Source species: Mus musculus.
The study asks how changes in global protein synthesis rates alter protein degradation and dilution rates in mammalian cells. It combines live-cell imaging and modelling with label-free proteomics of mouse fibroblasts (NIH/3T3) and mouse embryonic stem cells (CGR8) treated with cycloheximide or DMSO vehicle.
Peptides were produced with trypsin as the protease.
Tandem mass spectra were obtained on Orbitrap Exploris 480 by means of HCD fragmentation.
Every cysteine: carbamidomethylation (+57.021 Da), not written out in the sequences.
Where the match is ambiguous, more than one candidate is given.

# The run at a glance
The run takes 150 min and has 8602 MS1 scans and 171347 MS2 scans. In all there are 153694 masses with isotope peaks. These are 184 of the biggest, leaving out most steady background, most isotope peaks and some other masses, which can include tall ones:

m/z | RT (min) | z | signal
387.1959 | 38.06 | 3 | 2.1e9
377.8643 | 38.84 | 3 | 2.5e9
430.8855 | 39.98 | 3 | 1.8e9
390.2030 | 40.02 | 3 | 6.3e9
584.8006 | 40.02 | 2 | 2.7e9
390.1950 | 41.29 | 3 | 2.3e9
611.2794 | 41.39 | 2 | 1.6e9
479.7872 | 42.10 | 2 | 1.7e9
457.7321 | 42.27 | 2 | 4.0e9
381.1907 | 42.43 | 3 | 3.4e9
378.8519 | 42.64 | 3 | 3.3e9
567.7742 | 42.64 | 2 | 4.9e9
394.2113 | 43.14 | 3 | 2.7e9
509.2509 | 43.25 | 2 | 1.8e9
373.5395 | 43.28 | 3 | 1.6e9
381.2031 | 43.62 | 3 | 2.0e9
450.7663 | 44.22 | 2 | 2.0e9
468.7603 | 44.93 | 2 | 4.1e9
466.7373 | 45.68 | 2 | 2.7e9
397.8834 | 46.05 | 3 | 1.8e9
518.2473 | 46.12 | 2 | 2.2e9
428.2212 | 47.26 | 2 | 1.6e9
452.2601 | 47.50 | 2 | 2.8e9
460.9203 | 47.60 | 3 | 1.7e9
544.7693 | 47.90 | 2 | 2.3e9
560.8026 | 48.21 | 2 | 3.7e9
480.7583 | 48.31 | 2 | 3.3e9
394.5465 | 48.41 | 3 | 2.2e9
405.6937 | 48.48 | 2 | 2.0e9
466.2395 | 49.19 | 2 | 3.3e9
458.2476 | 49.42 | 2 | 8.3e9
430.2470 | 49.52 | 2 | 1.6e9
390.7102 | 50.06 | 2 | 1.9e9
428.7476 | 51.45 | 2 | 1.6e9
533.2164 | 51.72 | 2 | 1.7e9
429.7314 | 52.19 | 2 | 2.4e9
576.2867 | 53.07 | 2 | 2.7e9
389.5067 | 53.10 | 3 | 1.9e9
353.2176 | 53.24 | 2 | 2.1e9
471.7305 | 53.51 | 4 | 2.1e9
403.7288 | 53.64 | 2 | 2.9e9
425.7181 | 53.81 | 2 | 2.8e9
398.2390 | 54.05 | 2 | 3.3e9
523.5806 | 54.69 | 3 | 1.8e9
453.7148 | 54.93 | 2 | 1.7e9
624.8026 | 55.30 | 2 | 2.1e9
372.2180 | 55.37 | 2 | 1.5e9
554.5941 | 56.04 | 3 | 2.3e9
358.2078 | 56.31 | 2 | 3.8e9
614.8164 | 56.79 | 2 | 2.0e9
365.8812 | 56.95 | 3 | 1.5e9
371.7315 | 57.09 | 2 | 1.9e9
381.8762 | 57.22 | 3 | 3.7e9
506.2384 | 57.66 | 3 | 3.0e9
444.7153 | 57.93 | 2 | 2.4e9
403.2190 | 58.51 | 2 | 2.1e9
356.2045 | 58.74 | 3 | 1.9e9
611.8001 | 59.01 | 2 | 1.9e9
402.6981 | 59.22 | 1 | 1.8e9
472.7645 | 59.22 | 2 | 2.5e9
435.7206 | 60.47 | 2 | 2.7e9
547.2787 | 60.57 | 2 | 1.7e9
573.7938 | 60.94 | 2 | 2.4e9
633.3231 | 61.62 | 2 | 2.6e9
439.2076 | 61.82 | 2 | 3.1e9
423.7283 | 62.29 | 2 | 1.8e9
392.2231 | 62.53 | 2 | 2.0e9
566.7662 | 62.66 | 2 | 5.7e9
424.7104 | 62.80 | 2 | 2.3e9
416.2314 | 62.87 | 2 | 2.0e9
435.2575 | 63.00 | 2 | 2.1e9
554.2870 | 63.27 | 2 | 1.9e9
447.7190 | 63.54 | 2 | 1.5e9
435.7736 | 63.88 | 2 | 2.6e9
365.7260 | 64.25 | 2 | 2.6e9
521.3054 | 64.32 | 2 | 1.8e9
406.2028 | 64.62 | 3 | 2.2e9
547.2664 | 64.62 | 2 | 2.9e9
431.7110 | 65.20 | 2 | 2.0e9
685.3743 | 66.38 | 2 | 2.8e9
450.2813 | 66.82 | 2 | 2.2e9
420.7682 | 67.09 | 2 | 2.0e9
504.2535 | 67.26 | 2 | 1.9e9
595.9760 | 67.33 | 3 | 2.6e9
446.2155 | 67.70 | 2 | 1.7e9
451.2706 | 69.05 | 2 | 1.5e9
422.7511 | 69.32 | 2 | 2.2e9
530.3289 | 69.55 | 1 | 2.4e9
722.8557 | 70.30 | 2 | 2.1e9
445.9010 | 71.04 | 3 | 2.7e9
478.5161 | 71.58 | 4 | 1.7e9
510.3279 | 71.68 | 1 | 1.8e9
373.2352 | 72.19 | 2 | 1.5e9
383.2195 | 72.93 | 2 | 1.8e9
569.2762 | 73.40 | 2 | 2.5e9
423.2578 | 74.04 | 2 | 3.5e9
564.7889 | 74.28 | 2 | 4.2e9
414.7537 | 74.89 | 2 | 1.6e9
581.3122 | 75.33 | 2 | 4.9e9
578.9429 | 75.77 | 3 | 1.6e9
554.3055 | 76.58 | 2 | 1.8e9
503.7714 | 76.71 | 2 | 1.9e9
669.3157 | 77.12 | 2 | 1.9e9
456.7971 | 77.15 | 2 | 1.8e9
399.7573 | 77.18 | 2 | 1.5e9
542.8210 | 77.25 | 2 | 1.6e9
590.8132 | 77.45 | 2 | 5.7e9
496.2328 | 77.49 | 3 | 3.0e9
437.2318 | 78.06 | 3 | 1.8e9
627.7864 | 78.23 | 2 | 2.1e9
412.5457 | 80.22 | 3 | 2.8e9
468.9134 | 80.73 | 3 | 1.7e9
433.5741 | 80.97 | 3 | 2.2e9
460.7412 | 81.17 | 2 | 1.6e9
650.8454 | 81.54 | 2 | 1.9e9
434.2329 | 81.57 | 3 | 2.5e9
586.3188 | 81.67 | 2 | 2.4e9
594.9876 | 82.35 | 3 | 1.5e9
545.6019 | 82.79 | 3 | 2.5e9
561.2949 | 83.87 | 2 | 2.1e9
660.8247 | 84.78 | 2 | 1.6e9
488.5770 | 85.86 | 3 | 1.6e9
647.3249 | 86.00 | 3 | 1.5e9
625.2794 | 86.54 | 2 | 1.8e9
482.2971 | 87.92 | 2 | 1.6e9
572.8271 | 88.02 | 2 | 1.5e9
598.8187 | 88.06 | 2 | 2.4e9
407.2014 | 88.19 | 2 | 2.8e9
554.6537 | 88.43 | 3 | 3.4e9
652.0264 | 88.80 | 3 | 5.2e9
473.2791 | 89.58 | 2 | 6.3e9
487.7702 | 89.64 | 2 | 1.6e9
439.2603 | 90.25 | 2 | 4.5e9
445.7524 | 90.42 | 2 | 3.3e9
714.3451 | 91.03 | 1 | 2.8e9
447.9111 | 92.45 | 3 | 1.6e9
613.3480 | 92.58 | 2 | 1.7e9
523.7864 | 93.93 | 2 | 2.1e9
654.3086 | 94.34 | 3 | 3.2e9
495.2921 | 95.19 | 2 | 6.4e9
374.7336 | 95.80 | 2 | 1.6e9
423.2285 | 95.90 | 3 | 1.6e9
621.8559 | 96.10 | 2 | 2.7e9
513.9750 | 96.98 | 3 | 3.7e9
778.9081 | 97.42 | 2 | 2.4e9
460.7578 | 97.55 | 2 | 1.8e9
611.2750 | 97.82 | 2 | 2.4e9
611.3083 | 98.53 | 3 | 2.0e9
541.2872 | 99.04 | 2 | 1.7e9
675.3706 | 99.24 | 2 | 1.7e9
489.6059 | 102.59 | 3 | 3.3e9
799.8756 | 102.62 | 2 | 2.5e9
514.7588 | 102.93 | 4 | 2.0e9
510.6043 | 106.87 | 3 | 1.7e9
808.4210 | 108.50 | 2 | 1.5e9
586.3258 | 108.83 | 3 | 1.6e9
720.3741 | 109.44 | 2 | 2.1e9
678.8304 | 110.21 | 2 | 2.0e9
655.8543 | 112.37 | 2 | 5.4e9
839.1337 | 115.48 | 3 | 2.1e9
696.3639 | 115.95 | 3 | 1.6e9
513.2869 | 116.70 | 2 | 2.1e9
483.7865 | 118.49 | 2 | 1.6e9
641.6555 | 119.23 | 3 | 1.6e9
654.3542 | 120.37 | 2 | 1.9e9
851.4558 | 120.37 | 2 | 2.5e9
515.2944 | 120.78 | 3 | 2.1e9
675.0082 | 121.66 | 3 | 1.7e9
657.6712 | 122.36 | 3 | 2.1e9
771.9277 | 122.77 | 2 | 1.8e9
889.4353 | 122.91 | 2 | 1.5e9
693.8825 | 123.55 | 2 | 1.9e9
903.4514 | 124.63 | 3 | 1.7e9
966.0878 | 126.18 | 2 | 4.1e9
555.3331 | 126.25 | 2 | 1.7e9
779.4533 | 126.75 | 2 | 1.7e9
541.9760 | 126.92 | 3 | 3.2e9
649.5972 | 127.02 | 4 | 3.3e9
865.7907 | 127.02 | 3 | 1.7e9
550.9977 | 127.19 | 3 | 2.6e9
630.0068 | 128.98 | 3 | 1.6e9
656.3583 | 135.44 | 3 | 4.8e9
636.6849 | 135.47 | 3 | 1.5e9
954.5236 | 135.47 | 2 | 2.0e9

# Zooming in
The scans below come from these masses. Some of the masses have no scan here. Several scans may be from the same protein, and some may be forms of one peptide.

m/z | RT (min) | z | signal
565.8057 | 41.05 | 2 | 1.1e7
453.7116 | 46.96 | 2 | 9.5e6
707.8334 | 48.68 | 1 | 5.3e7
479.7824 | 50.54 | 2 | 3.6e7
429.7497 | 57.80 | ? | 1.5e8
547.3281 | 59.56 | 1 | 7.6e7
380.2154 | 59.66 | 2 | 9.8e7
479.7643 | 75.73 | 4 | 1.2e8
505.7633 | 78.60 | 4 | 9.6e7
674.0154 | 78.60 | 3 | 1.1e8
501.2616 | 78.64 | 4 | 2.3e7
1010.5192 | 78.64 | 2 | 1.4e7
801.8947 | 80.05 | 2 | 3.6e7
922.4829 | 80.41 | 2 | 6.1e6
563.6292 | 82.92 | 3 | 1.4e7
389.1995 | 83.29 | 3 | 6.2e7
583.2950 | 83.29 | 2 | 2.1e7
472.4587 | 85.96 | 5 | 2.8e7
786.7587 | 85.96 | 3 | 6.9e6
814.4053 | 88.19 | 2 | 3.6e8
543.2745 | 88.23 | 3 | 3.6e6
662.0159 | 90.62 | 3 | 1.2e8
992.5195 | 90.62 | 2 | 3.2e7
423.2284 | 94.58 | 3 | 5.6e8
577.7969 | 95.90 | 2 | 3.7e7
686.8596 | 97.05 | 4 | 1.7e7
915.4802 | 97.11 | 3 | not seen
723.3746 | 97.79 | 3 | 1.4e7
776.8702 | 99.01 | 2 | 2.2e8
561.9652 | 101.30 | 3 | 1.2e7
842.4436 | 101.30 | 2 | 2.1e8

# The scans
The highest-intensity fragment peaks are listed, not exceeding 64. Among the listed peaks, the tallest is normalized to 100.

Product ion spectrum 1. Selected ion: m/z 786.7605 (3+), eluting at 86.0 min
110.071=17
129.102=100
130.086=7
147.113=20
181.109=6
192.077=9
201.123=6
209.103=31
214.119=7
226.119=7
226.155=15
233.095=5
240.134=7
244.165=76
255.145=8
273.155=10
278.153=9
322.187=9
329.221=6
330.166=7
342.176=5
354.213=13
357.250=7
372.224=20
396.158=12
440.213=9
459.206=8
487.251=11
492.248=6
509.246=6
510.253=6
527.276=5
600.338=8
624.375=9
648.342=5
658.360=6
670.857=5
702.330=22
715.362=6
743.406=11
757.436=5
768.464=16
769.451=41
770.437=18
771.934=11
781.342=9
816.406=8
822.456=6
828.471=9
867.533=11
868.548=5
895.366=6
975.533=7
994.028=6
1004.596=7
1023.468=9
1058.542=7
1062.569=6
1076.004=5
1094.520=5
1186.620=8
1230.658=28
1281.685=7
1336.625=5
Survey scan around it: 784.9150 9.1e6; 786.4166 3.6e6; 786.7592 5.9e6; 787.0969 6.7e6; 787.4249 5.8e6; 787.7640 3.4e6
Ranking:
1) GSKVDIDTPQVDVHGPDLKIPK (99%)
From: AHNAK nucleoprotein (Ahnak, E9Q616)
Peak identities:
147.113 → y1 +K
244.165 → y2 +P
357.250 → y3 +I
867.533 → y8
1004.596 → y9 +H
771.934 → y14 2+
822.456 → y15 2+ +T
994.028 → y18 2+ +DID
273.155 → b3 +GSK
372.224 → b4 +V
487.251 → b5 +D
600.338 → b6 +I
715.362 → b7 +D
816.406 → b8 +T
129.102 → y1-H2O
130.086 → y1-NH3
226.155 → y2-H2O
255.145 → b3-H2O
354.213 → b4-H2O
330.166 → int IDT
440.213 → int PQVD
110.071 → immonium H
Probable co-eluting peptide: VNQPASFAVQLNGAR (2+), giving b2 214.119, b3 342.176, y6 658.360, y7 757.436, y8 828.471, y9 975.533, y10 1062.569, y12 1230.658

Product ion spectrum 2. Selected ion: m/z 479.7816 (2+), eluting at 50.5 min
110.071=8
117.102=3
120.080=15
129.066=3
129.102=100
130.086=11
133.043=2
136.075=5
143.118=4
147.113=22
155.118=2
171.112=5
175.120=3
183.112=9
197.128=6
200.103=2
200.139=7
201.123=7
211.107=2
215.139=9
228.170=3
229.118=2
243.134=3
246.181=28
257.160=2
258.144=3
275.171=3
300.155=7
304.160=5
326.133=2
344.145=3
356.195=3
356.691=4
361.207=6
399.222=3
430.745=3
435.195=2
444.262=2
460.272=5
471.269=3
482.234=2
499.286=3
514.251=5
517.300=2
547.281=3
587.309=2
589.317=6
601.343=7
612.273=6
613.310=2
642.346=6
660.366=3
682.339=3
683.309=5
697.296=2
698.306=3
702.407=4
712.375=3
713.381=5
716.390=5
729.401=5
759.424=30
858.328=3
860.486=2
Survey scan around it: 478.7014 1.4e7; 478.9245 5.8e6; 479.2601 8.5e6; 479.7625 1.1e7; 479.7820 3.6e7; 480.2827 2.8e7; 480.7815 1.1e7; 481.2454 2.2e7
Ranking:
1) AKGLEVDVK (99%)
From: AHNAK nucleoprotein (Ahnak, E9Q616)
Peak identities:
147.113 → y1 +K
246.181 → y2 +V
361.207 → y3 +D
460.272 → y4 +V
589.317 → y5 +E
702.407 → y6 +L
759.424 → y7 +G
444.262 → y8 2+ +K
200.139 → b2 +AK
257.160 → b3 +G
499.286 → b5 +LE
713.381 → b7 +VD
129.102 → y1-H2O
130.086 → y1-NH3
228.170 → y2-H2O
183.112 → b2-NH3
471.269 → parent-NH3 2+
300.155 → int GLE
326.133 → int EVD-H2O
344.145 → int EVD
399.222 → int GLEV

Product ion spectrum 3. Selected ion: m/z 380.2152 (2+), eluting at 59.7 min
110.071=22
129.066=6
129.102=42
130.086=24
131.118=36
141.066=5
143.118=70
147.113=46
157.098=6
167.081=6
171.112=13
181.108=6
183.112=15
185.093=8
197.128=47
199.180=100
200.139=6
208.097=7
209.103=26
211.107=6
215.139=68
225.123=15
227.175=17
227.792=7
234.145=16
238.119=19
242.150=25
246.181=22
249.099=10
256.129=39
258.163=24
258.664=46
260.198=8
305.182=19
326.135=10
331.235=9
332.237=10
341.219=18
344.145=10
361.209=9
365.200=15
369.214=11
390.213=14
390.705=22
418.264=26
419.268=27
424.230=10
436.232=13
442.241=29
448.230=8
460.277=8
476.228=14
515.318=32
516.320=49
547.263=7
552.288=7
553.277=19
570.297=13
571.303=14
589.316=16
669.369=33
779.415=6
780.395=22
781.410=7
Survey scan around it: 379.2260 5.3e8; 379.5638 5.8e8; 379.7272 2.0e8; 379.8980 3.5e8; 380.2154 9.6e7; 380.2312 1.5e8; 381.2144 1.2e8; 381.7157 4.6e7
Compared with scan 2, the neutral mass is about 199.13 Da lighter. Recurring here: scan 2's y1, y2, y3, y4 and y5.
Ranking:
1) GLEVDVK (98%)
From: AHNAK nucleoprotein (Ahnak, E9Q616)
Peak identities:
147.113 → y1 +K
246.181 → y2 +V
361.209 → y3 +D
460.277 → y4 +V
589.316 → y5 +E
171.112 → b2 +GL
129.102 → y1-H2O
130.086 → y1-NH3
571.303 → y5-H2O
143.118 → a2

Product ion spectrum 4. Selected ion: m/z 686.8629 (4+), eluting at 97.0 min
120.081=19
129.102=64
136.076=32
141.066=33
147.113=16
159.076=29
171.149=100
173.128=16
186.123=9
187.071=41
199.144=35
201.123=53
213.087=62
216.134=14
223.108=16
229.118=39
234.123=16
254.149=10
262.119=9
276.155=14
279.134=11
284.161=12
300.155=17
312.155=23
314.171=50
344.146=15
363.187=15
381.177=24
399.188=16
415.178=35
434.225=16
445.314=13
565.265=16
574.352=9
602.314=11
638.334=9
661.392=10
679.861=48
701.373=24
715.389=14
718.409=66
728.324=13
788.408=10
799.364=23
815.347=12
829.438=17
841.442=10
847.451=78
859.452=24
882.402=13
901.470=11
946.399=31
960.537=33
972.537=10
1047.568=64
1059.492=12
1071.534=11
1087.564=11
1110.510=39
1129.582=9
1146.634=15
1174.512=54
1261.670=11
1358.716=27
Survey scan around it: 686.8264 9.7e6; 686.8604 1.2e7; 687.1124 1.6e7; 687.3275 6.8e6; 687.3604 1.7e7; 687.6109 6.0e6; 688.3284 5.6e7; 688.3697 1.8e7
Ranking:
1) ADLDISGTKVEVSAPDVSIEGSEGKLK (99%)
From: AHNAK nucleoprotein (Ahnak, E9Q616)
Peak identities:
147.113 → y1 +K
445.314 → y4 +GKL
574.352 → y5 +E
661.392 → y6 +S
718.409 → y7 +G
847.451 → y8 +E
960.537 → y9 +I
1047.568 → y10 +S
1146.634 → y11 +V
1261.670 → y12 +D
1358.716 → y13 +P
679.861 → y13 2+
187.071 → b2 +AD
300.155 → b3 +L
415.178 → b4 +D
901.470 → b9
1129.582 → b11 +VE
129.102 → y1-H2O
829.438 → y8-H2O
159.076 → a2
312.155 → int PDV
344.146 → int DLD
399.188 → int PDVS
Probable co-eluting peptide: VVDLM[Oxidation]AYMASKE (2+), giving b2 199.144, y2 276.155, b3 314.171, y3 363.187, y4 434.225, y5 565.265, y6 728.324, y7 799.364, y8 946.399, y9 1059.492, y10 1174.512

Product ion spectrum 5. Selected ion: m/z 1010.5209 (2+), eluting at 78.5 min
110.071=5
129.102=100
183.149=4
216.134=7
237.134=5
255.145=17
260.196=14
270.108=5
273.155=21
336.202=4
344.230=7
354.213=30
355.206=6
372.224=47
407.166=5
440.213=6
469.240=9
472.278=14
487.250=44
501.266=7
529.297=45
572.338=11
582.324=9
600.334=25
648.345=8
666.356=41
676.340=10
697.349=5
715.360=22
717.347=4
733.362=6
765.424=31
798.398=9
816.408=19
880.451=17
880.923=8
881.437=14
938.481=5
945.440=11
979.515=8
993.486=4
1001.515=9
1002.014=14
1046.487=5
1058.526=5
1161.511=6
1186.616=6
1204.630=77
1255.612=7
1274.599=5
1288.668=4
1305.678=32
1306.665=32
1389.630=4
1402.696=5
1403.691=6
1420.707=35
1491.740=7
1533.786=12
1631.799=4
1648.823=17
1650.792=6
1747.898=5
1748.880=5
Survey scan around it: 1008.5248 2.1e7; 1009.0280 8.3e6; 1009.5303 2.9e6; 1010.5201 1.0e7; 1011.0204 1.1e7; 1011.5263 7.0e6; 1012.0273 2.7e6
Against scan 1, this peptide measures about 338.23 Da lighter. Recurring here: scan 1's b3, b4, b5, b6, b7 and b8. Shifted by that mass: scan 1's y8 to 529.297 (y5 here), y9 to 666.356 (y6 here).
Ranking:
1) GSKVDIDTPQVDVHGPDLK (99%)
From: AHNAK nucleoprotein (Ahnak, E9Q616)
Peak identities:
260.196 → y2 +LK
472.278 → y4 +PD
529.297 → y5 +G
666.356 → y6 +H
765.424 → y7 +V
880.451 → y8 +D
979.515 → y9 +V
1204.630 → y11 +PQ
1305.678 → y12 +T
1420.707 → y13 +D
1533.786 → y14 +I
1648.823 → y15 +D
1747.898 → y16 +V
273.155 → b3 +GSK
372.224 → b4 +V
487.250 → b5 +D
600.334 → b6 +I
715.360 → b7 +D
816.408 → b8 +T
1255.612 → b12
1491.740 → b14 +VH
880.923 → b17 2+ +GPD
129.102 → y1-H2O
648.345 → y6-H2O
1186.616 → y11-H2O
1402.696 → y13-H2O
1631.799 → y15-NH3
255.145 → b3-H2O
354.213 → b4-H2O
469.240 → b5-H2O
582.324 → b6-H2O
697.349 → b7-H2O
798.398 → b8-H2O
344.230 → a4
572.338 → a6
1001.515 → parent-H2O 2+
1002.014 → parent-NH3 2+
216.134 → int SK
237.134 → int VH
270.108 → int GPD
407.166 → int HGPD
440.213 → int PQVD
676.340 → int PQVDVH
110.071 → immonium H
1403.691 → y13-H2O 13C

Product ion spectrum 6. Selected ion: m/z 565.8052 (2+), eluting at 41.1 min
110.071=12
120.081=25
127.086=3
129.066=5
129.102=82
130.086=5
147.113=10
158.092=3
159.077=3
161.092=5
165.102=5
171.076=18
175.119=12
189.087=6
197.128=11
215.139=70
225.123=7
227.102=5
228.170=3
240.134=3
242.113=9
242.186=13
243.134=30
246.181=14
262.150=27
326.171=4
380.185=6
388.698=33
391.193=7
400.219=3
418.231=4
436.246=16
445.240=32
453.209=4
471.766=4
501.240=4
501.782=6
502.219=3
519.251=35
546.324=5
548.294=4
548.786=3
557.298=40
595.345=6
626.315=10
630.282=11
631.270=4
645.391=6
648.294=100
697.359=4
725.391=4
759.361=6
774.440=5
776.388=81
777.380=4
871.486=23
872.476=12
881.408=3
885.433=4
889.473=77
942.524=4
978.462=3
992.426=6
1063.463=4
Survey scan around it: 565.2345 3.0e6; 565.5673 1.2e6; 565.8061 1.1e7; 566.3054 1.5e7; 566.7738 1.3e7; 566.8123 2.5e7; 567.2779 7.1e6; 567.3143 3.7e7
Ranking:
1) TSAPEVKGDVK (99%)
From: AHNAK nucleoprotein (Ahnak, E9Q616)
Peak identities:
147.113 → y1 +K
246.181 → y2 +V
418.231 → y4 +GD
546.324 → y5 +K
645.391 → y6 +V
774.440 → y7 +E
871.486 → y8 +P
436.246 → y8 2+
942.524 → y9 +A
471.766 → y9 2+
189.087 → b2 +TS
885.433 → b9
129.102 → y1-H2O
130.086 → y1-NH3
228.170 → y2-H2O
400.219 → y4-H2O
171.076 → b2-H2O
242.113 → b3-H2O
161.092 → a2

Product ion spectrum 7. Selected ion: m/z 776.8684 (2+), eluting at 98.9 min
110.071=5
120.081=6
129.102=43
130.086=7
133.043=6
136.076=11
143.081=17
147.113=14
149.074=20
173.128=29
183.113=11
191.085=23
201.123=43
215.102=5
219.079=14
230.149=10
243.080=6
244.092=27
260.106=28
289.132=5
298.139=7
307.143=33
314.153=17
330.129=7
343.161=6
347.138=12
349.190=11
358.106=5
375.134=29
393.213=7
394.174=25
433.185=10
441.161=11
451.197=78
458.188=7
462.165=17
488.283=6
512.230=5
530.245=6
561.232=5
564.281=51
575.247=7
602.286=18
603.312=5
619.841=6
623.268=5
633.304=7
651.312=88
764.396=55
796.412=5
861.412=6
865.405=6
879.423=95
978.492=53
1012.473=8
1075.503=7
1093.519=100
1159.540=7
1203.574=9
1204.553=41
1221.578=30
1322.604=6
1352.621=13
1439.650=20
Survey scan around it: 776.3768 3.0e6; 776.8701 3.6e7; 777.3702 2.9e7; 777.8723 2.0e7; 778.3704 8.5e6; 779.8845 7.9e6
Ranking:
1) ISMQDVDLSLGSCK (99%)
From: AHNAK nucleoprotein (Ahnak, E9Q616)
Peak identities:
147.113 → y1 +K
307.143 → y2 +C
394.174 → y3 +S
451.197 → y4 +G
564.281 → y5 +L
651.312 → y6 +S
764.396 → y7 +L
879.423 → y8 +D
978.492 → y9 +V
1093.519 → y10 +D
1221.578 → y11 +Q
1352.621 → y12 +M
1439.650 → y13 +S
201.123 → b2 +IS
575.247 → b5 +MQD
129.102 → y1-H2O
130.086 → y1-NH3
289.132 → y2-H2O
433.185 → y4-H2O
633.304 → y6-H2O
861.412 → y8-H2O
1075.503 → y10-H2O
1203.574 → y11-H2O
1204.553 → y11-NH3
602.286 → y11-H2O 2+
183.113 → b2-H2O
314.153 → b3-H2O
173.128 → a2
191.085 → int SM-CO
215.102 → int DV
219.079 → int SM
244.092 → int QD
260.106 → int MQ
330.129 → int DVD
343.161 → int QDV
347.138 → int SMQ
375.134 → int MQD
458.188 → int QDVD
462.165 → int SMQD
133.043 → immonium C(cam)

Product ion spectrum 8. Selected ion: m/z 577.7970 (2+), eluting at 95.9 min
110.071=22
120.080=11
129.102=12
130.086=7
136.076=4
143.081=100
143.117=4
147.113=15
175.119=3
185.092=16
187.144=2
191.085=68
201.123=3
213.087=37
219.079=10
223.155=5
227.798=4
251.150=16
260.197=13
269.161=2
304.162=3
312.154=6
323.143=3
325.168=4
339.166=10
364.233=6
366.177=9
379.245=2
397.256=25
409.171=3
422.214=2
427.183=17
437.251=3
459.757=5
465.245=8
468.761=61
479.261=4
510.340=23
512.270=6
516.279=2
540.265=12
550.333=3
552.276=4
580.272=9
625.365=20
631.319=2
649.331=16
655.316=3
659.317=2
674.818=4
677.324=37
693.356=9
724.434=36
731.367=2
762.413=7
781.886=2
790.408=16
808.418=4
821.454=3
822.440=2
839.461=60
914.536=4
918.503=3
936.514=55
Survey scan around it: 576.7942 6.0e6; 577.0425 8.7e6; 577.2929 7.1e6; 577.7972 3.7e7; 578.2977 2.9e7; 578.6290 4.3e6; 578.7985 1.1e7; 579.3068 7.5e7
Ranking:
1) SMPDVDLHIK (50%)
2) SMPDVDLHLK (50%)
I/L variants: identical fragment masses.
From: AHNAK nucleoprotein (Ahnak, E9Q616)
Peak identities (top candidate):
147.113 → y1 +K
260.197 → y2 +I
397.256 → y3 +H
510.340 → y4 +L
625.365 → y5 +D
724.434 → y6 +V
839.461 → y7 +D
936.514 → y8 +P
468.761 → y8 2+
219.079 → b2 +SM
129.102 → y1-H2O
130.086 → y1-NH3
379.245 → y3-H2O
821.454 → y7-H2O
822.440 → y7-NH3
918.503 → y8-H2O
459.757 → y8-H2O 2+
191.085 → a2
185.092 → int PD-CO
213.087 → int PD
223.155 → int LH-CO
251.150 → int LH
312.154 → int PDV
364.233 → int LHI
366.177 → int DLH
427.183 → int PDVD
465.245 → int VDLH
479.261 → int DLHI
540.265 → int PDVDL
677.324 → int PDVDLH
110.071 → immonium H

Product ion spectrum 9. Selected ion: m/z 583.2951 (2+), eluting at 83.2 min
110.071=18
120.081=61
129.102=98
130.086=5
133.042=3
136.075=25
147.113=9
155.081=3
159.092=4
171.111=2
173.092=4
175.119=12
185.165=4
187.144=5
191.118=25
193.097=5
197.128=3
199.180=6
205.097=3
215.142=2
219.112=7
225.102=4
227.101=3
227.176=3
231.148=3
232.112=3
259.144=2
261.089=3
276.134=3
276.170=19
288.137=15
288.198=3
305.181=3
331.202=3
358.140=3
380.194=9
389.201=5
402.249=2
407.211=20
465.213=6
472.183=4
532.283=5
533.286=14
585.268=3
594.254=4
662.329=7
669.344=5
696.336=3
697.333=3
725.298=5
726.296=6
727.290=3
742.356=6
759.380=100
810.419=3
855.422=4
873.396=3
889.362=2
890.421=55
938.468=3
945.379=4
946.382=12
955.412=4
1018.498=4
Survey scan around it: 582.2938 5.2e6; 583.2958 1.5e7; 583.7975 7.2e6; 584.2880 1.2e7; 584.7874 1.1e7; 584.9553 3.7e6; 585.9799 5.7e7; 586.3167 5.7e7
Ranking:
1) FKMPEMNIR (99%)
From: AHNAK nucleoprotein (Ahnak, E9Q616)
Peak identities:
175.119 → y1 +R
402.249 → y3 +NI
533.286 → y4 +M
662.329 → y5 +E
759.380 → y6 +P
380.194 → y6 2+
890.421 → y7 +M
276.170 → b2 +FK
407.211 → b3 +M
742.356 → y6-NH3
873.396 → y7-NH3
259.144 → b2-NH3
389.201 → b3-H2O
227.101 → int PE
261.089 → int EM
358.140 → int MPE
472.183 → int PEMN
585.268 → int PEMNI
120.081 → immonium F

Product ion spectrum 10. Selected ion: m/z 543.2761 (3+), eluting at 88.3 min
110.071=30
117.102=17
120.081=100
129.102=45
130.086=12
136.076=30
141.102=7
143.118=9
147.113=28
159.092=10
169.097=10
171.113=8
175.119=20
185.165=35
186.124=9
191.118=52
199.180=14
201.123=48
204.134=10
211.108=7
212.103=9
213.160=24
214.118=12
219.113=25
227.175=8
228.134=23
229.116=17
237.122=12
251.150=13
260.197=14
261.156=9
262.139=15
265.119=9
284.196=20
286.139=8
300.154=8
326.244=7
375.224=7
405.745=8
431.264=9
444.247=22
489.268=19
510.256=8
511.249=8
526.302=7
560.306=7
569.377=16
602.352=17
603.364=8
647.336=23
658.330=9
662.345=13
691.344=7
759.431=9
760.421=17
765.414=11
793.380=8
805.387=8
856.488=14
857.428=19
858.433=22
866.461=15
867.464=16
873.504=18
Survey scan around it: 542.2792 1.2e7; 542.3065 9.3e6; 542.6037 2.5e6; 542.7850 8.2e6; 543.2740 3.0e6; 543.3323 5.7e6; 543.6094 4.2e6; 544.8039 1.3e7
Ranking:
1) VNVEAPNVNMEGLGGK (90%)
From: AHNAK nucleoprotein (Ahnak, E9Q616)
Peak identities:
147.113 → y1 +K
204.134 → y2 +G
261.156 → y3 +G
431.264 → y5 +GL
560.306 → y6 +E
691.344 → y7 +M
805.387 → y8 +N
510.256 → y15 3+
214.118 → b2 +VN
129.102 → y1-H2O
130.086 → y1-NH3
186.124 → a2
Probable co-eluting peptide: LVLLGESAVGK (2+), giving b2 213.160, b3 326.244, y7 647.336, y8 760.421, y9 873.504

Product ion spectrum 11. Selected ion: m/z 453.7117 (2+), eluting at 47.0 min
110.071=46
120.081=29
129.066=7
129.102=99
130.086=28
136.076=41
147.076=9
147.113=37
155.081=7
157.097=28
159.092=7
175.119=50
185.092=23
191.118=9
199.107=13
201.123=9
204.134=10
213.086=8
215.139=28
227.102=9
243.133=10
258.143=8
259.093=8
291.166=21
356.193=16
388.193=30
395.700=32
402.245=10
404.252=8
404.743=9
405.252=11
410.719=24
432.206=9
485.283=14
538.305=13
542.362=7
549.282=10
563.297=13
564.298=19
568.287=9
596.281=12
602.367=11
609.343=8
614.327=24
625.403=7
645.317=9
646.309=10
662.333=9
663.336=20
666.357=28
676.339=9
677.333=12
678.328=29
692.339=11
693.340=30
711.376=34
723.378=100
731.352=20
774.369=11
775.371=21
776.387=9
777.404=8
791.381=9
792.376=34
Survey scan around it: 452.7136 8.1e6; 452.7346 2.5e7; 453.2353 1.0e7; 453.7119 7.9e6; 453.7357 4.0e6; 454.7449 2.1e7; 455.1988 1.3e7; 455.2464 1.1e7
Ranking:
1) MPEM[Oxidation]NIR (90%)
From: AHNAK nucleoprotein (Ahnak, E9Q616)
Peak identities:
175.119 → y1 +R
402.245 → y3 +NI
549.282 → y4 +M[Oxidation]
678.328 → y5 +E
775.371 → y6 +P
388.193 → y6 2+
485.283 → y4-CH4SO
614.327 → y5-CH4SO
711.376 → y6-CH4SO
356.193 → y6-CH4SO 2+

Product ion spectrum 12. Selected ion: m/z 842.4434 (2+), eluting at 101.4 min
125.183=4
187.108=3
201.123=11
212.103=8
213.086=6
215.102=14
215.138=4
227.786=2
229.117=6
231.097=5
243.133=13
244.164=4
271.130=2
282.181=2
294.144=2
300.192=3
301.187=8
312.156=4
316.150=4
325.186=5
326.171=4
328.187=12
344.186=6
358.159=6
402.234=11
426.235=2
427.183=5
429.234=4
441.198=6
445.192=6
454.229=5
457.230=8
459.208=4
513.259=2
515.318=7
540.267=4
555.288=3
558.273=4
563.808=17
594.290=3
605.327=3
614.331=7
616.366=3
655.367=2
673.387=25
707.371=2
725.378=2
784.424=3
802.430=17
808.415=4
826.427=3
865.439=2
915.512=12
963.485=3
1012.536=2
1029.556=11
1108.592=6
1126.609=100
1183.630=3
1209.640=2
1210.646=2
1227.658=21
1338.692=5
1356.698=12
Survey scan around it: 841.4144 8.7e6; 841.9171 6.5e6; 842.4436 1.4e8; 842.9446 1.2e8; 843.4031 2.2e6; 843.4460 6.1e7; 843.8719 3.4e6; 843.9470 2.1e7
Ranking:
1) VDIETPNLEGTLTGPK (99%)
From: AHNAK nucleoprotein (Ahnak, E9Q616)
Peak identities:
244.164 → y2 +PK
301.187 → y3 +G
402.234 → y4 +T
515.318 → y5 +L
616.366 → y6 +T
673.387 → y7 +G
802.430 → y8 +E
915.512 → y9 +L
1029.556 → y10 +N
1126.609 → y11 +P
563.808 → y11 2+
1227.658 → y12 +T
614.331 → y12 2+
1356.698 → y13 +E
215.102 → b2 +VD
328.187 → b3 +I
457.230 → b4 +E
558.273 → b5 +T
784.424 → y8-H2O
1012.536 → y10-NH3
1108.592 → y11-H2O
1209.640 → y12-H2O
605.327 → y12-H2O 2+
1338.692 → y13-H2O
540.267 → b5-H2O
187.108 → a2
300.192 → a3
429.234 → a4
201.123 → int DI-CO
212.103 → int PN
213.086 → int ET-H2O
215.138 → int TL
229.117 → int DI
231.097 → int ET
243.133 → int IE
325.186 → int PNL
358.159 → int DIE
426.235 → int TPNL
454.229 → int PNLE
459.208 → int DIET
1210.646 → y12-H2O 13C

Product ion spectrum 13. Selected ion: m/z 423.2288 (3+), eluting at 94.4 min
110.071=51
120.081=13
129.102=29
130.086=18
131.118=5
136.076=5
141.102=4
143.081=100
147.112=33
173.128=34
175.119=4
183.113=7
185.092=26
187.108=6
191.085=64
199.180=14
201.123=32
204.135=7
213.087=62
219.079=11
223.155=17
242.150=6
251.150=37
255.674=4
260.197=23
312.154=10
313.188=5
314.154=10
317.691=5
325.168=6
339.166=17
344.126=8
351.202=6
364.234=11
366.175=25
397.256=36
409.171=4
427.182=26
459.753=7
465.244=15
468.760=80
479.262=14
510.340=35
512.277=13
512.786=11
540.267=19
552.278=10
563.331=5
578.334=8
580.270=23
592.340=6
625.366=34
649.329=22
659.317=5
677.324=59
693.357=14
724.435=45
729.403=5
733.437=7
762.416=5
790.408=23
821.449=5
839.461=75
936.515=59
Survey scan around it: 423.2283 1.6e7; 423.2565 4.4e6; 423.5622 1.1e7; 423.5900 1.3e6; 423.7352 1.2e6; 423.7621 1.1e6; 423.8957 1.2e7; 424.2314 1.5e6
Ranking:
1) ISMPDVDLHIK (50%)
2) ISMPDVDLHLK (50%)
I/L variants: identical fragment masses.
From: AHNAK nucleoprotein (Ahnak, E9Q616)
Peak identities (top candidate):
147.112 → y1 +K
260.197 → y2 +I
397.256 → y3 +H
510.340 → y4 +L
255.674 → y4 2+
625.366 → y5 +D
313.188 → y5 2+
724.435 → y6 +V
839.461 → y7 +D
936.515 → y8 +P
468.760 → y8 2+
201.123 → b2 +IS
129.102 → y1-H2O
130.086 → y1-NH3
821.449 → y7-H2O
459.753 → y8-H2O 2+
183.113 → b2-H2O
314.154 → b3-H2O
552.278 → b10-H2O 2+
173.128 → a2
185.092 → int PD-CO
191.085 → int SM-CO
213.087 → int PD
219.079 → int SM
223.155 → int LH-CO
251.150 → int LH
312.154 → int PDV
344.126 → int MPD
364.234 → int LHI
366.175 → int DLH
427.182 → int PDVD
465.244 → int VDLH
479.262 → int DLHI
540.267 → int PDVDL
677.324 → int PDVDLH
110.071 → immonium H

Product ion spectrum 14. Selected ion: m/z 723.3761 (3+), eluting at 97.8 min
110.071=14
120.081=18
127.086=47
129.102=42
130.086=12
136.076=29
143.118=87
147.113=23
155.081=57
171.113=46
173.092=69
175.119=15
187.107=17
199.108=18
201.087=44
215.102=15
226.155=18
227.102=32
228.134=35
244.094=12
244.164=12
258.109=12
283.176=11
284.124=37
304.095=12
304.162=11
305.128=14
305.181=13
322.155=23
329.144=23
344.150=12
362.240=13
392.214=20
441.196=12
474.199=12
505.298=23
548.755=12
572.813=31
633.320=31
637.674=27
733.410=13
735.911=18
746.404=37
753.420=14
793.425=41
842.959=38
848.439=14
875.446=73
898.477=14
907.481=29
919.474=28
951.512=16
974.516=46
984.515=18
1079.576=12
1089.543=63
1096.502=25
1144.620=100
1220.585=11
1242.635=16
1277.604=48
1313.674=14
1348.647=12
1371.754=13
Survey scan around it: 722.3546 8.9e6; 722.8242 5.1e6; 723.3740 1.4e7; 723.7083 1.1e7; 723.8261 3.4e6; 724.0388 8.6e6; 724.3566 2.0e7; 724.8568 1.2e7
Ranking:
1) AEGPEVDVNLPKADLDISGTK (99%)
From: AHNAK nucleoprotein (Ahnak, E9Q616)
Peak identities:
147.113 → y1 +K
305.181 → y3 +GT
392.214 → y4 +S
505.298 → y5 +I
733.410 → y7 +LD
848.439 → y8 +D
919.474 → y9 +A
1144.620 → y11 +PK
572.813 → y11 2+
1371.754 → y13 +NL
735.911 → y14 2+ +V
793.425 → y15 2+ +D
842.959 → y16 2+ +V
907.481 → y17 2+ +E
637.674 → y18 3+ +P
984.515 → y19 2+ +G
201.087 → b2 +AE
258.109 → b3 +G
129.102 → y1-H2O
130.086 → y1-NH3
898.477 → y17-H2O 2+
173.092 → a2
284.124 → int EGP
329.144 → int DVN
441.196 → int PEVD
Probable co-eluting peptide: VAGMDVELTVEER (2+), giving b2 171.113, y1 175.119, b3 228.134, y2 304.162, b5 474.199, y5 633.320, y6 746.404, y7 875.446, y8 974.516, y9 1089.543, y10 1220.585, y11 1277.604, y12 1348.647

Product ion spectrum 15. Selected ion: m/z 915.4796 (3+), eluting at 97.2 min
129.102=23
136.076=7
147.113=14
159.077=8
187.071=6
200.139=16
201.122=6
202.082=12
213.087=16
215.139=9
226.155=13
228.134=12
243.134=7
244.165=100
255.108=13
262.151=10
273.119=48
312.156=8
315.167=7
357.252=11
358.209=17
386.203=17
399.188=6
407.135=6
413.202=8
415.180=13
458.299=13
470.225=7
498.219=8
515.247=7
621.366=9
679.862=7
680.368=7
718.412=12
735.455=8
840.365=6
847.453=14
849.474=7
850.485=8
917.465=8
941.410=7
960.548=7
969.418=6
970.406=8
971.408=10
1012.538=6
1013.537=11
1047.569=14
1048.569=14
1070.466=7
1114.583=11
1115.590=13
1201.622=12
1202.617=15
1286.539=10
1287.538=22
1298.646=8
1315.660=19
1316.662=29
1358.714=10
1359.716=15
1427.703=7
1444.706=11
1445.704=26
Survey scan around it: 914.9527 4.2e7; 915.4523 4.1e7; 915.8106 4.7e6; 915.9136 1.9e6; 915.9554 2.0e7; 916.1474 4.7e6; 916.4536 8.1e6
The same neutral mass as scan 4, at another charge and at about the same time. Shared peaks include scan 4's b2, b4, y1, y7, y8, y10, y13 and y13 2+.
Ranking:
1) ADLDISGTKVEVSAPDVSIEGSEGKLK (90%)
From: AHNAK nucleoprotein (Ahnak, E9Q616)
Peak identities:
147.113 → y1 +K
718.412 → y7
847.453 → y8 +E
1047.569 → y10 +SI
1358.714 → y13 +PDV
679.862 → y13 2+
187.071 → b2 +AD
415.180 → b4 +LD
1315.660 → b13
129.102 → y1-H2O
1298.646 → b13-NH3
159.077 → a2
680.368 → y13 2+ 13C
1048.569 → y10 13C
1316.662 → b13 13C
1359.716 → y13 13C
Probable co-eluting peptide: ASNLENSTYDLYTIPK (2+), giving y2 244.165, b3 273.119, y3 357.252, b4 386.203, y4 458.299, b5 515.247, y7 849.474, y8 1012.538

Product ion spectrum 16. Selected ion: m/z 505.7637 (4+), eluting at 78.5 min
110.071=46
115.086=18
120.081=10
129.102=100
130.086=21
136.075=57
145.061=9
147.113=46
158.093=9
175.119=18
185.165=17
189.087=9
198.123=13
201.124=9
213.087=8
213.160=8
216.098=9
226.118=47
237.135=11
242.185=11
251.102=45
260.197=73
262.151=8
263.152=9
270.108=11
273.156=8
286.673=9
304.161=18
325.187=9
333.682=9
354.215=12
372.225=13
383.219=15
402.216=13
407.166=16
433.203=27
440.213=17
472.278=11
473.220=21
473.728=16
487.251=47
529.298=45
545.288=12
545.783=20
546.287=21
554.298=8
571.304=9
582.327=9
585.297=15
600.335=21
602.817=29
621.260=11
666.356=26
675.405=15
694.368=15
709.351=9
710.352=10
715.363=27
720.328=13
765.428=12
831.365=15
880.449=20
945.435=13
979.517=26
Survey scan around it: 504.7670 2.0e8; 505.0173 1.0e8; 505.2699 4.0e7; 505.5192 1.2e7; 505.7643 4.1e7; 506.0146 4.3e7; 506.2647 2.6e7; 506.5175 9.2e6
Same neutral mass as scan 5, in a different charge state and at about the same time. Shared peaks include that scan's b7, y2, y4, y5, y6, y7, y8 and y9.
Ranking:
1) GSKVDIDTPQVDVHGPDLK (99%)
From: AHNAK nucleoprotein (Ahnak, E9Q616)
Peak identities:
147.113 → y1 +K
260.197 → y2 +L
472.278 → y4 +PD
529.298 → y5 +G
666.356 → y6 +H
333.682 → y6 2+
765.428 → y7 +V
383.219 → y7 2+
880.449 → y8 +D
979.517 → y9 +V
554.298 → y10 2+ +Q
602.817 → y11 2+ +P
402.216 → y11 3+
145.061 → b2 +GS
273.156 → b3 +K
372.225 → b4 +V
487.251 → b5 +D
600.335 → b6 +I
715.363 → b7 +D
129.102 → y1-H2O
130.086 → y1-NH3
242.185 → y2-H2O
545.288 → y10-H2O 2+
545.783 → y10-NH3 2+
354.215 → b4-H2O
582.327 → b6-H2O
198.123 → int PQ-CO
213.087 → int PD
226.118 → int PQ
237.135 → int VH
270.108 → int GPD
325.187 → int PQV
407.166 → int HGPD
440.213 → int PQVD
110.071 → immonium H
546.287 → y10-NH3 2+ 13C

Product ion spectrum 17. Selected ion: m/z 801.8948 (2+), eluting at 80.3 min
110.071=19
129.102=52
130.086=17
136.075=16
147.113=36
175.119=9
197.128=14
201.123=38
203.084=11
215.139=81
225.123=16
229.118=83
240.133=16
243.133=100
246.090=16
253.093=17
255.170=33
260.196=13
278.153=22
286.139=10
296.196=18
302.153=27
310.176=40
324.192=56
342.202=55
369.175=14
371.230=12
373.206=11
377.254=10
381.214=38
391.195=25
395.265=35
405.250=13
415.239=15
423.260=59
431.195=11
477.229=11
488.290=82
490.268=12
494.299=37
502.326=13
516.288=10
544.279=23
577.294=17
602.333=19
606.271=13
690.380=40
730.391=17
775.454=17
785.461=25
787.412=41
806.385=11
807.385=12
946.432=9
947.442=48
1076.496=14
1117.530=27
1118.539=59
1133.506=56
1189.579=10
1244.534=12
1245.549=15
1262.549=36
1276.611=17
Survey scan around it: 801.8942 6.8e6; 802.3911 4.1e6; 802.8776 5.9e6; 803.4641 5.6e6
Ranking:
1) VEVSAPDVSIEGSEGK (90%)
From: AHNAK nucleoprotein (Ahnak, E9Q616)
Peak identities:
147.113 → y1 +K
477.229 → y5
606.271 → y6 +E
806.385 → y8 +SI
1117.530 → y11 +PDV
229.118 → b2 +VE
129.102 → y1-H2O
130.086 → y1-NH3
310.176 → b3-H2O
201.123 → a2

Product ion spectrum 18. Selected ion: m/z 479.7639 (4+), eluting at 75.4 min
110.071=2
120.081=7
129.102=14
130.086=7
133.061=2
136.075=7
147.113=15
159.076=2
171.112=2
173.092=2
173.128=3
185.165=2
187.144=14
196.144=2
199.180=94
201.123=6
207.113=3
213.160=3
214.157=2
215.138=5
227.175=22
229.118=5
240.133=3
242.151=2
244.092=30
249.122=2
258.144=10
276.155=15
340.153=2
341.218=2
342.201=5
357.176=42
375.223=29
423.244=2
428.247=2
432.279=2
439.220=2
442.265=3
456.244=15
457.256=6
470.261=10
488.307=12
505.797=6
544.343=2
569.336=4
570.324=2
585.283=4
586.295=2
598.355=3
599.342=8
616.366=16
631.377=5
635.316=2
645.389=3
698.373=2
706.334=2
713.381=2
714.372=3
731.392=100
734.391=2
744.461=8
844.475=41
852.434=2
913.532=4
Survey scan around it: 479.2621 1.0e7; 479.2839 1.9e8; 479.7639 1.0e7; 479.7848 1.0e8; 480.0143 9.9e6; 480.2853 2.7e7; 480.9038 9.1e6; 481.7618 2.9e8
Ranking:
1) VKGEYEVTPPKLEGELK (85%)
From: AHNAK nucleoprotein (Ahnak, E9Q616)
Peak identities:
147.113 → y1 +K
913.532 → y8
505.797 → y9 2+ +P
706.334 → b6
129.102 → y1-H2O
130.086 → y1-NH3
428.247 → y4-H2O
136.075 → immonium Y

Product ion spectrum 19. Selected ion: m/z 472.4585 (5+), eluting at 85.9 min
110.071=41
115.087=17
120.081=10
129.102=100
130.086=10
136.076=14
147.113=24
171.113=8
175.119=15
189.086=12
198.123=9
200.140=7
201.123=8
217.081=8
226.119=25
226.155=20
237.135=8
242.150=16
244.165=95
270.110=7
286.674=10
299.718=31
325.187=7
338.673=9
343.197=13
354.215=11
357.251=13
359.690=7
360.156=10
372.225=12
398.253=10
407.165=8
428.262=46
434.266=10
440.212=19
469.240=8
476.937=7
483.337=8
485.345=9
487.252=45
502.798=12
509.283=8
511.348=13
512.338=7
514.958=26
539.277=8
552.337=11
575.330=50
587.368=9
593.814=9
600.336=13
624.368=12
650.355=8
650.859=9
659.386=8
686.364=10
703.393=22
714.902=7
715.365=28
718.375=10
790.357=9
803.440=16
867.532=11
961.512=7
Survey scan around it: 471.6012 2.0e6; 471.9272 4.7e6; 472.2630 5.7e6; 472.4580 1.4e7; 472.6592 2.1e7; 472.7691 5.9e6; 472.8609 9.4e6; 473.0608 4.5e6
Same neutral mass as scan 1, in a different charge state and at about the same time. Shared peaks include scan 1's b4, b5, b6, b7, y1, y2, y3 and y8.
Ranking:
1) GSKVDIDTPQVDVHGPDLKIPK (99%)
From: AHNAK nucleoprotein (Ahnak, E9Q616)
Peak identities:
147.113 → y1 +K
244.165 → y2 +P
357.251 → y3 +I
485.345 → y4 +K
299.718 → y5 2+ +L
867.532 → y8 +GPD
434.266 → y8 2+
502.798 → y9 2+ +H
552.337 → y10 2+ +V
659.386 → y12 2+ +VD
514.958 → y14 3+ +PQ
372.225 → b4
487.252 → b5 +D
600.336 → b6 +I
715.365 → b7 +D
129.102 → y1-H2O
130.086 → y1-NH3
226.155 → y2-H2O
650.859 → y12-NH3 2+
714.902 → y13-NH3 2+
354.215 → b4-H2O
469.240 → b5-H2O
189.086 → int DT-CO
198.123 → int PQ-CO
217.081 → int DT
226.119 → int PQ
237.135 → int VH
270.110 → int GPD
325.187 → int PQV
343.197 → int KVD
407.165 → int HGPD
440.212 → int PQVD
110.071 → immonium H

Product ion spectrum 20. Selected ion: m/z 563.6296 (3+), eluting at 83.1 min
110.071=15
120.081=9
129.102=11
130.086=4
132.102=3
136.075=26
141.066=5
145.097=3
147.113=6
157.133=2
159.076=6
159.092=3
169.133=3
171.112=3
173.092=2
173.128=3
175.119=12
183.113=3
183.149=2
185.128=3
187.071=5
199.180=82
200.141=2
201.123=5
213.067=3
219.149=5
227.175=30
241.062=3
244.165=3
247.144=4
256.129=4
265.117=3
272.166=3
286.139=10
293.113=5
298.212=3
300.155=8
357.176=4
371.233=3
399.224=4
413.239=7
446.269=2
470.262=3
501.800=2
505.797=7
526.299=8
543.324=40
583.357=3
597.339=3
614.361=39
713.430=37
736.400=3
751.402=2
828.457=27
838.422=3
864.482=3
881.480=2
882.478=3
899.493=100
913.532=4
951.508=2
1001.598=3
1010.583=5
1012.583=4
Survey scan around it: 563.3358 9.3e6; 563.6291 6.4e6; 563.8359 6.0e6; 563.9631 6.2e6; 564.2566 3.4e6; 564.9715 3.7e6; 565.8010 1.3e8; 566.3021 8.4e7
Compared with scan 18, the neutral mass is about 227.16 Da lighter. Shared peaks include that scan's y1, y8 and y9 2+.
Ranking:
1) GEYEVTPPKLEGELK (90%)
From: AHNAK nucleoprotein (Ahnak, E9Q616)
Peak identities:
147.113 → y1 +K
913.532 → y8
1010.583 → y9 +P
505.797 → y9 2+
187.071 → b2 +GE
129.102 → y1-H2O
130.086 → y1-NH3
597.339 → y11-NH3 2+
159.076 → a2
136.075 → immonium Y
Probable co-eluting peptide: LIADVAPSAIR (2+), giving y1 175.119, b2 227.175, b3 298.212, b4 413.239, y4 446.269, y5 543.324, y6 614.361, y7 713.430, y8 828.457, y9 899.493, y10 1012.583

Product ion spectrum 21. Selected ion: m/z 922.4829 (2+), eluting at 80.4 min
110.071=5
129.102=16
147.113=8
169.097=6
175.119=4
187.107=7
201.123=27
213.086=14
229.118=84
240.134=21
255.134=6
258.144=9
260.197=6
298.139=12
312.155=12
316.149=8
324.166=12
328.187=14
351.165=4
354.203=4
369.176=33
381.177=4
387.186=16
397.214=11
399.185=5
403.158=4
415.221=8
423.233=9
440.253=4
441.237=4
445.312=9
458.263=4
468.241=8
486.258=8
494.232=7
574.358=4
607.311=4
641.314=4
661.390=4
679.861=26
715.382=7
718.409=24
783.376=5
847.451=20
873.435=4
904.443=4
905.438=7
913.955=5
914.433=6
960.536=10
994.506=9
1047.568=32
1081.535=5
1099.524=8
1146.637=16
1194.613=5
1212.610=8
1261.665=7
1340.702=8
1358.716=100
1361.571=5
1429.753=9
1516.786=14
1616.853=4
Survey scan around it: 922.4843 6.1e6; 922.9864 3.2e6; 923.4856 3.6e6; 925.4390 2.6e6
Against scan 17, this peptide measures about 241.18 Da heavier. Recurring here: that scan's b2 and y1. Moved by the same mass: that scan's y5 to 718.409 (y7 here), y6 to 847.451 (y8 here), y8 to 1047.568 (y10 here), y11 to 1358.716 (y13 here).
Ranking:
1) VEVSAPDVSIEGSEGKLK (99%)
From: AHNAK nucleoprotein (Ahnak, E9Q616)
Peak identities:
147.113 → y1 +K
260.197 → y2 +L
445.312 → y4 +GK
574.358 → y5 +E
661.390 → y6 +S
718.409 → y7 +G
847.451 → y8 +E
960.536 → y9 +I
1047.568 → y10 +S
1146.637 → y11 +V
1261.665 → y12 +D
1358.716 → y13 +P
679.861 → y13 2+
1429.753 → y14 +A
715.382 → y14 2+
1516.786 → y15 +S
229.118 → b2 +VE
328.187 → b3 +V
415.221 → b4 +S
486.258 → b5 +A
129.102 → y1-H2O
1340.702 → y13-H2O
468.241 → b5-H2O
201.123 → a2
458.263 → a5
169.097 → int AP
187.107 → int VS
213.086 → int PD
240.134 → int VSA-H2O
258.144 → int VSA
298.139 → int EVS-H2O
312.155 → int PDV
316.149 → int EVS
387.186 → int EVSA
399.185 → int PDVS
641.314 → int PDVSIE

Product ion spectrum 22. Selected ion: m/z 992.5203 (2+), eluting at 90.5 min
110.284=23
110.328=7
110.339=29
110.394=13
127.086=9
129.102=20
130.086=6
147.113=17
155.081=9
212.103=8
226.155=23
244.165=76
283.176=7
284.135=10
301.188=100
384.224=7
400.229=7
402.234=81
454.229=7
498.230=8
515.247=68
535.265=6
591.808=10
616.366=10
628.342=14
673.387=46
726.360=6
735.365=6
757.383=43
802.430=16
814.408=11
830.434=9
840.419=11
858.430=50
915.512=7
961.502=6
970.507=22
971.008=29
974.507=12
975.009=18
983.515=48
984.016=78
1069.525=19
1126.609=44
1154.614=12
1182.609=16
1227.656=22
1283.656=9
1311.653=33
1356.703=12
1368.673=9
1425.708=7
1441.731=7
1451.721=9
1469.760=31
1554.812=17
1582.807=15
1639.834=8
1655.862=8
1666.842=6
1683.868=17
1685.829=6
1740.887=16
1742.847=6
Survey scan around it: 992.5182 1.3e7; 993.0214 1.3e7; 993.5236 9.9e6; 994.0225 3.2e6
Relative to scan 12, the neutral mass is about 300.15 Da heavier. The peaks in common include that scan's y4, y6, y7, y8, y9, y11, y12 and y13. Shifted by that mass: that scan's b3 to 628.342 (b6 here), b4 to 757.383 (b7 here), b5 to 858.430 (b8 here).
Ranking:
1) GSRVDIETPNLEGTLTGPK (99%)
From: AHNAK nucleoprotein (Ahnak, E9Q616)
Peak identities:
147.113 → y1 +K
244.165 → y2 +P
301.188 → y3 +G
402.234 → y4 +T
616.366 → y6 +TL
673.387 → y7 +G
802.430 → y8 +E
915.512 → y9 +L
1126.609 → y11 +PN
1227.656 → y12 +T
1356.703 → y13 +E
400.229 → b4
628.342 → b6 +DI
757.383 → b7 +E
858.430 → b8 +T
1069.525 → b10 +PN
535.265 → b10 2+
1182.609 → b11 +L
591.808 → b11 2+
1311.653 → b12 +E
1368.673 → b13 +G
735.365 → b14 2+ +T
1582.807 → b15 +L
1740.887 → b17 +TG
129.102 → y1-H2O
130.086 → y1-NH3
226.155 → y2-H2O
283.176 → y3-H2O
384.224 → y4-H2O
284.135 → b3-NH3
498.230 → b5-NH3
840.419 → b8-H2O
1451.721 → b14-H2O
726.360 → b14-H2O 2+
830.434 → a8
1154.614 → a11
1283.656 → a12
1554.812 → a15
983.515 → parent-H2O 2+
984.016 → parent-NH3 2+
127.086 → int GP-CO
155.081 → int GP
212.103 → int PN
454.229 → int PNLE

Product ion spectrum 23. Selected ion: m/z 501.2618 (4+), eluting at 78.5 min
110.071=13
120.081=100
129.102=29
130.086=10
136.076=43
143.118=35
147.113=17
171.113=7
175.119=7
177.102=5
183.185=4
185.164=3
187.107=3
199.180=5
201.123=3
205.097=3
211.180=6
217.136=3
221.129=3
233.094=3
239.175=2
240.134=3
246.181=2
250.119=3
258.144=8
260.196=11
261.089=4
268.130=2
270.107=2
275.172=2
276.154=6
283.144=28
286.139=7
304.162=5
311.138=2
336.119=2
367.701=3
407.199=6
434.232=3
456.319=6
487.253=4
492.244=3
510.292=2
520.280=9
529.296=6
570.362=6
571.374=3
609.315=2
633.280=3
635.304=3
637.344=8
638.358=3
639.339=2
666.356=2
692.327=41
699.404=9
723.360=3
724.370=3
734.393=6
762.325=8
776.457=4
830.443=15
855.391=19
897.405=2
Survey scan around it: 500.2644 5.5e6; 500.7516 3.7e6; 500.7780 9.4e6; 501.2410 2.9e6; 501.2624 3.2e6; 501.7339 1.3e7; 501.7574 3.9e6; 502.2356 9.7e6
Ranking:
1) GSKVDIDT[Dehydrated]PQVDVHGPDLK (15%)
2) GSKVDIDTPQVD[Dehydrated]VHGPDLK (10%)
3) GSKVDID[Dehydrated]TPQVDVHGPDLK (10%)
The fragments leave the site open.
From: AHNAK nucleoprotein (Ahnak, E9Q616), if the peptide is right
Peak identities (top candidate):
147.113 → y1 +K
260.196 → y2 +L
529.296 → y5 +GPD
666.356 → y6 +H
487.253 → b5
129.102 → y1-H2O
130.086 → y1-NH3
110.071 → immonium H

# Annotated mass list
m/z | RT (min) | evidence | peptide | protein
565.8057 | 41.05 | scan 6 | TSAPEVKGDVK | Ahnak
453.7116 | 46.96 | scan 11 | MPEM[Oxidation]NIR | Ahnak
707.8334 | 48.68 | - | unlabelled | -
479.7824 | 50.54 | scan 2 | AKGLEVDVK | Ahnak
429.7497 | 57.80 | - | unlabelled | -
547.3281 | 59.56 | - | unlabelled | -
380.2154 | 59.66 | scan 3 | GLEVDVK | Ahnak
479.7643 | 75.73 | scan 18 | VKGEYEVTPPKLEGELK | Ahnak
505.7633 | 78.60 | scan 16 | GSKVDIDTPQVDVHGPDLK | Ahnak
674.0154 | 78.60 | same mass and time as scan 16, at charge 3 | GSKVDIDTPQVDVHGPDLK | Ahnak
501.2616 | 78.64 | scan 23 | GSKVDIDT[Dehydrated]PQVDVHGPDLK (only a guess) | Ahnak, if the peptide is right
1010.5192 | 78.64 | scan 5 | GSKVDIDTPQVDVHGPDLK | Ahnak
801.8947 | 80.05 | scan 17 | VEVSAPDVSIEGSEGK | Ahnak
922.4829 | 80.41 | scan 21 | VEVSAPDVSIEGSEGKLK | Ahnak
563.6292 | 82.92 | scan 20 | GEYEVTPPKLEGELK | Ahnak
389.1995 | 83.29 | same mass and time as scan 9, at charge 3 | FKMPEMNIR | Ahnak
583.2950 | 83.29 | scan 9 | FKMPEMNIR | Ahnak
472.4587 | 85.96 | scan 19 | GSKVDIDTPQVDVHGPDLKIPK | Ahnak
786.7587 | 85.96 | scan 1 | GSKVDIDTPQVDVHGPDLKIPK | Ahnak
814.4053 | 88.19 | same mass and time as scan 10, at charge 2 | VNVEAPNVNMEGLGGK | Ahnak
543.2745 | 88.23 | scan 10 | VNVEAPNVNMEGLGGK | Ahnak
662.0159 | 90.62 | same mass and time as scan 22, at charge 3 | GSRVDIETPNLEGTLTGPK | Ahnak
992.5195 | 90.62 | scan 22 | GSRVDIETPNLEGTLTGPK | Ahnak
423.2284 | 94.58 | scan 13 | ISMPDVDLHIK (I or L uncertain) | Ahnak
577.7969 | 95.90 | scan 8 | SMPDVDLHIK (I or L uncertain) | Ahnak
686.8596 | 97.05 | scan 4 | ADLDISGTKVEVSAPDVSIEGSEGKLK | Ahnak
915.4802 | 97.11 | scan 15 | ADLDISGTKVEVSAPDVSIEGSEGKLK | Ahnak
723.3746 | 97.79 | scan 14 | AEGPEVDVNLPKADLDISGTK | Ahnak
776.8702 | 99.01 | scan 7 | ISMQDVDLSLGSCK | Ahnak
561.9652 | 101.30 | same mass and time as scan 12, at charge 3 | VDIETPNLEGTLTGPK | Ahnak
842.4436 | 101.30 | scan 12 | VDIETPNLEGTLTGPK | Ahnak

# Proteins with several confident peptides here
- Scans 1, 2, 3, 4, 5, 6, 7, 8, 9, 10, 11, 12, 13, 14, 15, 16, 17, 18, 19, 20, 21 and 22: 19 peptides of AHNAK nucleoprotein (Ahnak, E9Q616). These scans cover residues 506-519, 526-536, 544-562, 604-612, 665-680, 698-708, 712-750, 763-801 and 805-813 of its 5656 residues. Scan 23 may belong here too.